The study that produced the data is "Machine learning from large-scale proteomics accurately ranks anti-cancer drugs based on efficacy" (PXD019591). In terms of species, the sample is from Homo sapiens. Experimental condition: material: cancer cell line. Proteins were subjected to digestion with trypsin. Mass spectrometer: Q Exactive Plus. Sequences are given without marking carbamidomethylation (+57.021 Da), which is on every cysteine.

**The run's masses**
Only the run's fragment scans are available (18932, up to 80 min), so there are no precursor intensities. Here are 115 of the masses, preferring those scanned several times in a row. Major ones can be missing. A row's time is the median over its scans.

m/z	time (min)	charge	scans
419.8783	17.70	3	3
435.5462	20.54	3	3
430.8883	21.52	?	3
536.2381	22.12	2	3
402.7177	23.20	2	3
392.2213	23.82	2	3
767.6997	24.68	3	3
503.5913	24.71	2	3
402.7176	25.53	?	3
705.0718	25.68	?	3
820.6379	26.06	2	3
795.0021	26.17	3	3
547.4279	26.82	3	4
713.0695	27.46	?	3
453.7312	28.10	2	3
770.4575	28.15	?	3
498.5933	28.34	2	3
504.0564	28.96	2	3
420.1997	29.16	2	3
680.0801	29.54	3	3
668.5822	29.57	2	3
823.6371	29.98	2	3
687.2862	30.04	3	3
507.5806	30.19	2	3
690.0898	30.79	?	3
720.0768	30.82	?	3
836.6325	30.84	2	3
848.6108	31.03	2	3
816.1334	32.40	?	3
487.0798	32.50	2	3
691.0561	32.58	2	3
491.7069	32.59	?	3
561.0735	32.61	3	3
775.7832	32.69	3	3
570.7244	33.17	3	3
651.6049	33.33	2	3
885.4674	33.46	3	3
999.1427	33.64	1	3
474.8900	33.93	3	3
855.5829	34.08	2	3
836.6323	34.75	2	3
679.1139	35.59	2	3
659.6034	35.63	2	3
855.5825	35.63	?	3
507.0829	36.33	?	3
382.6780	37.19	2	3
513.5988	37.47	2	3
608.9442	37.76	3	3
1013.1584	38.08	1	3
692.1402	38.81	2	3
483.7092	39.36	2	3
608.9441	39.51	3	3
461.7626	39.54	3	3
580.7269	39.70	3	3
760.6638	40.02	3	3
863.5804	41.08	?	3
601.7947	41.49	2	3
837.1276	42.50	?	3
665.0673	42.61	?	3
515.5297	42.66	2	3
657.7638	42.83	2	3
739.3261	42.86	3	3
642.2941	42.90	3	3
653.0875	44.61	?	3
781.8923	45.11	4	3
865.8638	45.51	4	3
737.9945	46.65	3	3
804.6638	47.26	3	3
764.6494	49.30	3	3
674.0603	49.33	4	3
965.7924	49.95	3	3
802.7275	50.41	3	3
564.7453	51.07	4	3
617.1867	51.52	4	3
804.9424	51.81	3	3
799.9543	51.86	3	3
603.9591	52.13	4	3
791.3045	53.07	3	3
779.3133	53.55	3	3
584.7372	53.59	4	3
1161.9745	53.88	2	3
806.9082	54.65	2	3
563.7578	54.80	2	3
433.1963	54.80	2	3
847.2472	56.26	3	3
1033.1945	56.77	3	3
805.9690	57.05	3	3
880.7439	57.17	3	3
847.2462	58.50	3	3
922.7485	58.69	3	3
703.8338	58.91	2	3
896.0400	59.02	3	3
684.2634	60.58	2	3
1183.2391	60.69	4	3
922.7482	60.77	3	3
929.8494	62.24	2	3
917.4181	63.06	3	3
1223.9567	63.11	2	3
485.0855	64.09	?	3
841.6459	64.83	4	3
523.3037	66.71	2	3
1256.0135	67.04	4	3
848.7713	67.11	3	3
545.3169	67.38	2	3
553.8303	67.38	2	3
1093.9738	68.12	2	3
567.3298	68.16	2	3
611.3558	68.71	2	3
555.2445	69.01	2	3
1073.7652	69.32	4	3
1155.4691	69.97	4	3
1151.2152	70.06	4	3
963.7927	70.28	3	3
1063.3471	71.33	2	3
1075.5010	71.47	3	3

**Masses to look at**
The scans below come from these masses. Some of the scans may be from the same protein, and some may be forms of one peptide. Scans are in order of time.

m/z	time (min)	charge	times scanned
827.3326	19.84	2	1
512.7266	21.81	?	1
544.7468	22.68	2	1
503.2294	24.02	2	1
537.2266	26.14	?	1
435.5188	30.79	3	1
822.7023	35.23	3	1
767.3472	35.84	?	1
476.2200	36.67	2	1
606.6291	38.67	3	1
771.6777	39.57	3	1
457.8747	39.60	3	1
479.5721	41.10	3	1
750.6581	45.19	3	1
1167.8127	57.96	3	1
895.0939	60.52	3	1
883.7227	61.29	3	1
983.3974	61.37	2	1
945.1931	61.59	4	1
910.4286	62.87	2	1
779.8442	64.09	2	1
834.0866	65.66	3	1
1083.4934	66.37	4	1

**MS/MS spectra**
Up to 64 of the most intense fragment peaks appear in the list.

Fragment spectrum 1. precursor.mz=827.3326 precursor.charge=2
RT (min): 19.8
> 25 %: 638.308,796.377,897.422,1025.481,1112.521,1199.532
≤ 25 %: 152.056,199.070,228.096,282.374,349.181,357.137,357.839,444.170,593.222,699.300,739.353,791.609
Peak assignments: {"228.096": "b3-H3PO4", "349.181": "y3", "357.137": "b4-H3PO4", "444.170": "b5-H3PO4", "638.308": "y6", "739.353": "y7", "796.377": "y8", "897.422": "y9", "1025.481": "y10", "1112.521": "y11"}
First choice: TGS[Phospho]ESSQTGTSTTSSR, probability 75% or T[Phospho]GSESSQTGTSTTSSR, probability 20%
The doubt is over which residue is modified.

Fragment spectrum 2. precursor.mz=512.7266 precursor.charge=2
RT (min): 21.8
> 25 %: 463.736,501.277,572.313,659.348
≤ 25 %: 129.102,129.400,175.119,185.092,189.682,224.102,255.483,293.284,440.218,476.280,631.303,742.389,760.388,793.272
Peak assignments: {"175.119": "y1", "463.736": "prec-H3PO4++", "501.277": "y4", "572.313": "y5", "659.348": "y6", "742.389": "y7-H2O", "760.388": "y7"}
First choice: S[Phospho]PTSAPTQR, probability 90% or SPT[Phospho]SAPTQR, probability 5%
The doubt is over which residue is modified.

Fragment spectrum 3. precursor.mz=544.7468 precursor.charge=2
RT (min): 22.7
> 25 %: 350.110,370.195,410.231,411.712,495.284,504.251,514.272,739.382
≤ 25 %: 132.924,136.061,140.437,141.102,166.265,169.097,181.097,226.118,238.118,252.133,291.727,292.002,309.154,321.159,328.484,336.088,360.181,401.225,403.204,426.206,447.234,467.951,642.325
Peak assignments: {"141.102": "a2", "169.097": "b2", "226.118": "int. PQ", "252.133": "b3-H3PO4", "350.110": "b3", "370.195": "y8++", "411.712": "y9-H3PO4++", "447.234": "y10-H3PO4++", "514.272": "y6", "642.325": "y7", "739.382": "y8"}
First choice: PAT[Phospho]PQGGGAPR, probability 85%

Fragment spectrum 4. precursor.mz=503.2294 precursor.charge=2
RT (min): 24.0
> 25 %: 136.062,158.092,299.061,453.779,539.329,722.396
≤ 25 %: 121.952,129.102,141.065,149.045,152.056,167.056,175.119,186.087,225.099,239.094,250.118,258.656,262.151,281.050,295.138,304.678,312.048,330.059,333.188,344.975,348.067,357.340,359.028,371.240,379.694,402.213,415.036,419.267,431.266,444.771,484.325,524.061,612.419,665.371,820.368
Peak assignments: {"158.092": "a2", "175.119": "y1", "186.087": "b2", "225.099": "b3-H2O", "304.678": "y6-H3PO4++", "333.188": "y7-H3PO4++", "371.240": "y3", "539.329": "y5", "665.371": "y7-H3PO4", "722.396": "y8-H3PO4", "820.368": "y8"}
First choice: NAGGS[Phospho]PAPVR, probability 99%

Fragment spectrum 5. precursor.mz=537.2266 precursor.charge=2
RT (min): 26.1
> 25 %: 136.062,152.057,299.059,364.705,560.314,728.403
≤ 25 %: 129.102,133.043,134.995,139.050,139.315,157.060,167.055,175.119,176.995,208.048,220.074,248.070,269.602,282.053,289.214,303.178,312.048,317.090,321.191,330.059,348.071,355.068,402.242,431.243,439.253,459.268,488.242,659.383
Peak assignments: {"133.043": "a1", "175.119": "y1", "220.074": "a2", "248.070": "b2", "303.178": "y2", "317.090": "b3-H3PO4", "321.191": "y6-H2O++", "364.705": "y7-H3PO4++", "402.242": "y3", "459.268": "y4", "488.242": "prec-H3PO4++", "560.314": "y5", "659.383": "y6", "728.403": "y7-H3PO4"}
First choice: CSS[Phospho]VTGVQR, probability 99%

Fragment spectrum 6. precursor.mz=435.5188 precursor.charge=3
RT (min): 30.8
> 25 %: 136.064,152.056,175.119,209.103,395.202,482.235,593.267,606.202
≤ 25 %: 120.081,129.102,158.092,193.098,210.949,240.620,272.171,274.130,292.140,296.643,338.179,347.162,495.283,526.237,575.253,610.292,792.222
Peak assignments: {"120.081": "imm. F", "158.092": "y1-NH3", "175.119": "y1", "209.103": "b2", "292.140": "b3-H3PO4", "296.643": "y5-H2O++", "338.179": "y2", "395.202": "y3", "482.235": "y4", "526.237": "b5-H3PO4", "593.267": "y5-NH3", "606.202": "b5-H2O", "610.292": "y5"}
First choice: AHT[Phospho]FSAQSGYR, probability 80% or AHTFS[Phospho]AQSGYR, probability 15%
The doubt is over which residue is modified.

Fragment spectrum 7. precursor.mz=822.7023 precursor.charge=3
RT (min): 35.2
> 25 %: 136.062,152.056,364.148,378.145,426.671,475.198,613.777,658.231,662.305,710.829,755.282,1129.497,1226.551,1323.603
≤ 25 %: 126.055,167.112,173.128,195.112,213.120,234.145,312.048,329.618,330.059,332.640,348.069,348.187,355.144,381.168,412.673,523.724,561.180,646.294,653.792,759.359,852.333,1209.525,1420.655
Peak assignments: {"195.112": "int. PP", "234.145": "y2", "348.187": "y3", "355.144": "int. CPP", "561.180": "b5", "613.777": "y11++", "653.792": "y12-NH3++", "658.231": "b6", "662.305": "y12++", "710.829": "y13++", "755.282": "b7", "759.359": "y14++", "852.333": "b8", "1129.497": "y10", "1209.525": "y11-NH3", "1226.551": "y11", "1323.603": "y12", "1420.655": "y13"}
First choice: MGPDCPPPPPPPPPNNNNNNNSK, probability 99%

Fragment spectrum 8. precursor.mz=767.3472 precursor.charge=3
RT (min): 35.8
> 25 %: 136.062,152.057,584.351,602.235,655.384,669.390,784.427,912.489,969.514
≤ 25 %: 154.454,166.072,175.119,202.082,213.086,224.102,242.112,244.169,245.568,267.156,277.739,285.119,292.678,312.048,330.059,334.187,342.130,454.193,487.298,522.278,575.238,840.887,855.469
Peak assignments: {"175.119": "y1", "213.086": "int. PD", "224.102": "int. PGS-H2O", "242.112": "int. PGS", "267.156": "b2-H2O", "292.678": "y6++", "342.130": "int. PDE", "454.193": "int. PGSPD", "487.298": "y5", "522.278": "b5-H3PO4", "584.351": "y6", "602.235": "b5-H2O", "655.384": "y7", "784.427": "y8", "840.887": "y18++", "855.469": "y9", "912.489": "y10", "969.514": "y11"}
First choice: QRS[Phospho]PAPGSPDEEGGAEAPAAGIR, probability 75% or QRSPAPGS[Phospho]PDEEGGAEAPAAGIR, probability 15%
The doubt is over which residue is modified.

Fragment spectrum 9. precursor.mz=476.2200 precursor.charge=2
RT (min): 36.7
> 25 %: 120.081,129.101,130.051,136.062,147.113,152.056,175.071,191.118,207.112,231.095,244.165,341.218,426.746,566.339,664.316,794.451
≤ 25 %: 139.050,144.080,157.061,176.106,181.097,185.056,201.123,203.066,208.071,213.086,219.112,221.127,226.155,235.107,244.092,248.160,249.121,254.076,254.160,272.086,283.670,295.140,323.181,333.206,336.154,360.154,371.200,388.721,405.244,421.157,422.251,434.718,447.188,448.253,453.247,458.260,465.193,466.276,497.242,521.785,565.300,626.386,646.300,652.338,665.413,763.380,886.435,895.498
Peak assignments: {"120.081": "imm. F", "129.101": "y1-H2O", "147.113": "y1", "191.118": "a2", "219.112": "b2", "226.155": "y2-H2O", "244.165": "y2", "283.670": "y5++", "341.218": "y3", "566.339": "y5"}
First choice: AFS[Phospho]PQPPK, probability 95%

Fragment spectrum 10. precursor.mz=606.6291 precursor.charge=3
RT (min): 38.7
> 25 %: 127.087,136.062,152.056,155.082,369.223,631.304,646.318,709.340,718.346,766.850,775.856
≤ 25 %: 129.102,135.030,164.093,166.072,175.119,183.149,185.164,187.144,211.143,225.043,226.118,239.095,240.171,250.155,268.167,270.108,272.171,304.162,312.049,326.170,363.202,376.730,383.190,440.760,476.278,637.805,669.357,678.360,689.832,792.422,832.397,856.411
Peak assignments: {"127.087": "a2", "155.082": "b2", "175.119": "y1", "183.149": "int. PL-CO", "211.143": "int. PL", "240.171": "a3", "250.155": "b3-H2O", "268.167": "b3", "272.171": "y2", "326.170": "int. PLD", "369.223": "y3", "376.730": "y6++", "383.190": "b4", "440.760": "y7++", "476.278": "y8++", "637.805": "y10-NH3++", "646.318": "y10++", "689.832": "y11++", "709.340": "y12-H2O++", "718.346": "y12++", "766.850": "y13-H2O++", "775.856": "y13++", "832.397": "y14++"}
First choice: GPLDGSPY[Phospho]AQVQRPPR, probability 95%

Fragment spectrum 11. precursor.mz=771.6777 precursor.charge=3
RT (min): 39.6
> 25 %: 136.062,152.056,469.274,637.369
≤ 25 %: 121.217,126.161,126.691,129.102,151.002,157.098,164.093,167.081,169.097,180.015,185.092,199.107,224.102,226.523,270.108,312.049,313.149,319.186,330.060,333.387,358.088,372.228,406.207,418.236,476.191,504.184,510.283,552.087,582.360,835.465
Peak assignments: {"129.102": "y1-H2O", "270.108": "b3-H2O", "319.186": "y6++", "372.228": "y3", "418.236": "y8++", "469.274": "y4", "504.184": "int. PAS[Phospho]PA", "510.283": "y10++", "637.369": "y6", "835.465": "y8"}
First choice: ESAAPAS[Phospho]PAPS[Phospho]PAPSPTPAPPQK, probability 20% or ES[Phospho]AAPASPAPS[Phospho]PAPSPTPAPPQK, probability 15% or ESAAPAS[Phospho]PAPSPAPS[Phospho]PTPAPPQK, probability 10% or ES[Phospho]AAPASPAPSPAPS[Phospho]PTPAPPQK, probability 5%
The doubt is over which residue is modified.

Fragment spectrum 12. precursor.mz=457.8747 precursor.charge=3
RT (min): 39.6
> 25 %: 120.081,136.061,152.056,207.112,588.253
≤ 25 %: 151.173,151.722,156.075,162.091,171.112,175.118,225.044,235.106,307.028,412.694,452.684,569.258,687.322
Peak assignments: {"120.081": "imm. F", "175.118": "y1", "207.112": "a2", "235.106": "b2", "412.694": "y6++", "569.258": "y9++", "588.253": "y4", "687.322": "y5"}
First choice: SFTPDHVVY[Phospho]AR, probability 99%

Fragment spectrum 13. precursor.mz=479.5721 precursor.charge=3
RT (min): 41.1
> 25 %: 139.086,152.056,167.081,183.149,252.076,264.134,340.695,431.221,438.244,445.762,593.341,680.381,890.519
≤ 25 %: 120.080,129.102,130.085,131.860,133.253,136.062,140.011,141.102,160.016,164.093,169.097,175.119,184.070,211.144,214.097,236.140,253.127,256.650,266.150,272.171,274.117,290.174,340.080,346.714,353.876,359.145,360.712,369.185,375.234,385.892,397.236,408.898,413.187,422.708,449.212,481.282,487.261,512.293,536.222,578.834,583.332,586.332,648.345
Peak assignments: {"175.119": "y1", "184.070": "b3-H3PO4", "256.650": "y4++", "266.150": "int. PPA", "340.695": "y6++", "375.234": "y3", "385.892": "y11+++", "397.236": "y7++", "445.762": "y8++", "449.212": "b6-H3PO4", "481.282": "y9++", "512.293": "y4", "583.332": "y5", "680.381": "y6", "890.519": "y8"}
First choice: GGS[Phospho]PPAPLPAHLSR, probability 99%

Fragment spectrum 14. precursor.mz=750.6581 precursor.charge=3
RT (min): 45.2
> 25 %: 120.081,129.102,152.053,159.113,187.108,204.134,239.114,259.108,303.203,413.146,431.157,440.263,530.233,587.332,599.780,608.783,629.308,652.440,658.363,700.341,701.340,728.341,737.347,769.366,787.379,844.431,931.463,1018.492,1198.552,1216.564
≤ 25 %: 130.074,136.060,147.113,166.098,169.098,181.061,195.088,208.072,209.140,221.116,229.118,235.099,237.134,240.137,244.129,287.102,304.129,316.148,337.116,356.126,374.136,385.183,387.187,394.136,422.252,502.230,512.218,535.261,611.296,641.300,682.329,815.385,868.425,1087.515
Peak assignments: {"120.081": "imm. F", "129.102": "y1-H2O", "147.113": "y1", "187.108": "y2-NH3", "204.134": "y2", "682.329": "b7", "769.366": "b8", "1198.552": "b13-H2O", "1216.564": "b13"}
First choice: GFLGSGYSSSATTQQENS[Phospho]YGK with an M+1 precursor, probability 40%

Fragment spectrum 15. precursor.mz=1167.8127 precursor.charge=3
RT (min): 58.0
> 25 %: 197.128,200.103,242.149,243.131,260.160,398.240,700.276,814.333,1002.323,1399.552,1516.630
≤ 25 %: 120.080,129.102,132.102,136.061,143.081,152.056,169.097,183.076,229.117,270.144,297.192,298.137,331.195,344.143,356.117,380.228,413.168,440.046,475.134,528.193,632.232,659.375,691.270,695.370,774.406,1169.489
Peak assignments: {"120.080": "imm. F", "132.102": "y1", "143.081": "int. AA", "169.097": "int. PA", "200.103": "int. AQ", "229.117": "int. DI", "242.149": "y2-H2O", "243.131": "y2-NH3", "260.160": "y2", "270.144": "int. PAT", "297.192": "b3", "298.137": "int. PAE", "331.195": "y3", "344.143": "int. DDI", "380.228": "b4-H2O", "398.240": "b4", "413.168": "int. PAED", "528.193": "int. PAEDD", "659.375": "y6", "691.270": "b13-H2O++", "695.370": "b7", "700.276": "b13++", "774.406": "y7", "814.333": "b15++", "1169.489": "b11", "1399.552": "b13", "1516.630": "y14-H3PO4"}
First choice: KPATPAEDDEDDDIDLFGS[Phospho]DNEEEDKEAAQL, probability 90%

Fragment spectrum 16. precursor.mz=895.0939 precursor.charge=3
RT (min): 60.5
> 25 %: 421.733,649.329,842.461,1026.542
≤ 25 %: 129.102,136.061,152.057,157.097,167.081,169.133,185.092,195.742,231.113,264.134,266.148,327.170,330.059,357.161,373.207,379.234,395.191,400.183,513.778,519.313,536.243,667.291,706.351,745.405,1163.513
Peak assignments: {"129.102": "y1-H2O", "157.097": "int. PS-CO", "167.081": "int. PS-H2O", "185.092": "int. PS", "266.148": "int. PPA", "373.207": "y7++", "379.234": "int. PPAL", "395.191": "int. PPEA", "421.733": "y8++", "513.778": "y10++", "519.313": "y5", "536.243": "b6-H3PO4", "649.329": "b7-H3PO4", "706.351": "b8-H3PO4", "745.405": "y7", "842.461": "y8", "1026.542": "y10", "1163.513": "b12-H3PO4"}
First choice: SNS[Phospho]PPALGPEACPVSLPSPPEASTLK, probability 50% or S[Phospho]NSPPALGPEACPVSLPSPPEASTLK, probability 35%
The doubt is over which residue is modified.

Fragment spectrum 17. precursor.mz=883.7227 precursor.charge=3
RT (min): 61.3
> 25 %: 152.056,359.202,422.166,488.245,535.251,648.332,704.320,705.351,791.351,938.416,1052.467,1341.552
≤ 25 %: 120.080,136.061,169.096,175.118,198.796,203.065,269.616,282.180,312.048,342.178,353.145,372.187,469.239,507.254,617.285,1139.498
Peak assignments: {"120.080": "imm. F", "169.096": "int. PA", "175.118": "y1", "203.065": "int. SD", "282.180": "int. PAL", "342.178": "y3-NH3", "359.202": "y3", "488.245": "y4", "617.285": "y5", "704.320": "y6", "791.351": "y7", "938.416": "y8", "1052.467": "y9", "1139.498": "y10", "1341.552": "y12"}
First choice: S[Phospho]SDPALIGLSTSVSDSNFSSEEPSR, probability 35% or SS[Phospho]DPALIGLSTSVSDSNFSSEEPSR, probability 35% or SSDPALIGLS[Phospho]TSVSDSNFSSEEPSR, probability 10% or SSDPALIGLSTS[Phospho]VSDSNFSSEEPSR, probability 5%
The doubt is over which residue is modified.

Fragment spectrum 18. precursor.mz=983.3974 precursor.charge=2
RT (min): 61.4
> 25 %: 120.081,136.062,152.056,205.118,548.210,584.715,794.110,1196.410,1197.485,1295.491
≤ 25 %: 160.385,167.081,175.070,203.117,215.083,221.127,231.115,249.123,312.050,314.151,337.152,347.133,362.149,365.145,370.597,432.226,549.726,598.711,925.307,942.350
Peak assignments: {"120.081": "imm. F", "205.118": "y2", "549.726": "b11-H3PO4++", "598.711": "b11++", "925.307": "b8", "942.350": "b9-H3PO4", "1196.410": "b11", "1295.491": "b12"}
First choice: AGDRNS[Phospho]EDDGVVMTFSSV, probability 90%

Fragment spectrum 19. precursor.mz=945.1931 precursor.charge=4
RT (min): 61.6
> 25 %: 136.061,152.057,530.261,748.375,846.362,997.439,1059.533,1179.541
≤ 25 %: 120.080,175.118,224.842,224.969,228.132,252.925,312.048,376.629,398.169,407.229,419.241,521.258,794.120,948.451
Peak assignments: {"120.080": "imm. F", "175.118": "y1", "419.241": "y3", "521.258": "b10-H2O++", "530.261": "b10++", "748.375": "y6-H3PO4", "846.362": "y6", "997.439": "y18-H3PO4++", "1059.533": "b10", "1179.541": "y9"}
First choice: AQHTLPQDPAIVQSSLGSASAS[Phospho]PFQPHVPYS[Phospho]PFR, probability 35% or AQHTLPQDPAIVQSSLGS[Phospho]ASASPFQPHVPYS[Phospho]PFR, probability 10% or AQHTLPQDPAIVQSSLGSAS[Phospho]ASPFQPHVPYS[Phospho]PFR, probability 10%
The doubt is over which residue is modified.

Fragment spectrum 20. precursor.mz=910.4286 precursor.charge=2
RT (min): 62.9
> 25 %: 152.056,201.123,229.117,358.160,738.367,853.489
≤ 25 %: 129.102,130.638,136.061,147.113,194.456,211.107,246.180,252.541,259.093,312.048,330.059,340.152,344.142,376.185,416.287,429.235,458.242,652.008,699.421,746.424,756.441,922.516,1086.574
Peak assignments: {"129.102": "y1-H2O", "147.113": "y1", "201.123": "a2", "211.107": "b2-H2O", "229.117": "b2", "246.180": "y2", "259.093": "int. EE", "340.152": "b3-H2O", "344.142": "int. VED", "358.160": "b3", "416.287": "y4", "699.421": "y6", "756.441": "y7", "853.489": "y8", "922.516": "y9-H3PO4"}
First choice: VEEVEDVS[Phospho]PGPWGLVK, probability 99%

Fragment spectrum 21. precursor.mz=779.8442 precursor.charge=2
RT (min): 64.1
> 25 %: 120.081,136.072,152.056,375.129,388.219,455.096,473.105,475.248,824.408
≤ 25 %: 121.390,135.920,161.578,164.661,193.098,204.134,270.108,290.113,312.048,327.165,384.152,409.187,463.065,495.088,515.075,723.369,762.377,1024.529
Peak assignments: {"120.081": "imm. F", "193.098": "a2", "204.134": "y2", "290.113": "b3-H3PO4", "388.219": "y4", "475.248": "y5", "723.369": "y7", "824.408": "y8", "1024.529": "y10"}
First choice: GYS[Phospho]FSLTTFSPSGK, probability 95%

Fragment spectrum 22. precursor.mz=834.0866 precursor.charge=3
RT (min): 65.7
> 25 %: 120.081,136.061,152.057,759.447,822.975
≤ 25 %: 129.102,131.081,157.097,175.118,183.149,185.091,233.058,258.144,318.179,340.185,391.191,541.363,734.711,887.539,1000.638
Peak assignments: {"120.081": "imm. F", "129.102": "a2", "157.097": "b2", "175.118": "y1", "258.144": "b3", "318.179": "int. GFL", "759.447": "y6", "822.975": "y14++", "887.539": "y7"}
First choice: VGTEGASSS[Phospho]PTEGFLLKPVFLQR, probability 50% or VGTEGAS[Phospho]SSPTEGFLLKPVFLQR, probability 20% or VGTEGASS[Phospho]SPTEGFLLKPVFLQR, probability 15%
The doubt is over which residue is modified.

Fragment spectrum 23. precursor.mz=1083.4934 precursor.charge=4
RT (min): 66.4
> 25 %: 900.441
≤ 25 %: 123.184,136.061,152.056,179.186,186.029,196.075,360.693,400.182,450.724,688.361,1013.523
Peak assignments: {"900.441": "b8", "1013.523": "b9"}
First choice: DSQQTLINIPSLNDSDSEIEDISEIESNRSFS[Phospho]PEERR with an M+1 precursor, probability 15% or DSQQTLINIPS[Phospho]LN[Deamidated]DSDSEIEDISEIESNRSFSPEERR, probability 5% or DSQQTLINIPS[Phospho]LNDSDSEIEDISEIESN[Deamidated]RSFSPEERR, probability 5%

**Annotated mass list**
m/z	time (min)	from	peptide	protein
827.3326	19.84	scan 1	TGS[Phospho]ESSQTGTSTTSSR (site uncertain)	EIF4B
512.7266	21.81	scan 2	S[Phospho]PTSAPTQR (site uncertain)	TNS2
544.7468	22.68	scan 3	PAT[Phospho]PQGGGAPR	-
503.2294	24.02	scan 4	NAGGS[Phospho]PAPVR	MAP7D1
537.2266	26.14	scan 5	CSS[Phospho]VTGVQR	TBC1D4
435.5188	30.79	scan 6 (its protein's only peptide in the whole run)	AHT[Phospho]FSAQSGYR (site uncertain)	DCBLD1 (rests on one peptide)
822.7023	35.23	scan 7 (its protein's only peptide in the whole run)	MGPDCPPPPPPPPPNNNNNNNSK	PEG10 (rests on one peptide)
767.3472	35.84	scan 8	QRS[Phospho]PAPGSPDEEGGAEAPAAGIR (site uncertain)	SYNM
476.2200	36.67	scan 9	AFS[Phospho]PQPPK	KIF13A
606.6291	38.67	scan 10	GPLDGSPY[Phospho]AQVQRPPR	TNS2
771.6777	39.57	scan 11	ESAAPAS[Phospho]PAPS[Phospho]PAPSPTPAPPQK (only a guess)	MAP7D1, if the peptide is right
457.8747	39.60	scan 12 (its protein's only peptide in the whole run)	SFTPDHVVY[Phospho]AR	CAVIN1 (rests on one peptide)
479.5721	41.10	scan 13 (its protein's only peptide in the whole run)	GGS[Phospho]PPAPLPAHLSR	ADAM19 (rests on one peptide)
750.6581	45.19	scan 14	GFLGSGYSSSATTQQENS[Phospho]YGK with an M+1 precursor (only a guess)	SYNM, if the peptide is right
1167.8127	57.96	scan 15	KPATPAEDDEDDDIDLFGS[Phospho]DNEEEDKEAAQL	EEF1D
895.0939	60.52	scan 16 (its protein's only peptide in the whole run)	SNS[Phospho]PPALGPEACPVSLPSPPEASTLK (site uncertain)	SHARPIN (rests on one peptide)
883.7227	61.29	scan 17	S[Phospho]SDPALIGLSTSVSDSNFSSEEPSR (site uncertain)	PARD3
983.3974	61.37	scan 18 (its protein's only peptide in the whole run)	AGDRNS[Phospho]EDDGVVMTFSSV	AATF (rests on one peptide)
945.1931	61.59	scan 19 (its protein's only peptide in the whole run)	AQHTLPQDPAIVQSSLGSASAS[Phospho]PFQPHVPYS[Phospho]PFR (only a guess)	LSM14B, if the peptide is right (rests on one peptide)
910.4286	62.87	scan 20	VEEVEDVS[Phospho]PGPWGLVK	SYNM
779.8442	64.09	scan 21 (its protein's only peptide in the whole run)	GYS[Phospho]FSLTTFSPSGK	PSMA2 (rests on one peptide)
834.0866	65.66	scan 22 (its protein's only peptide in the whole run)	VGTEGASSS[Phospho]PTEGFLLKPVFLQR (site uncertain)	SIN3B (rests on one peptide)
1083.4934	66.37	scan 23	DSQQTLINIPSLNDSDSEIEDISEIESNRSFS[Phospho]PEERR with an M+1 precursor (only a guess)	TJP2, if the peptide is right

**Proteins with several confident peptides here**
- Scans 2 and 10: 2 peptides of Tensin-2 (TNS2, Q63HR2). These scans cover residues 476-491 and 931-939 of its 1409 residues.
- Scans 8 and 20: 2 peptides of Synemin (SYNM, O15061). These scans cover residues 770-785 and 1042-1064 of its 1565 residues. Scan 14 may belong here too.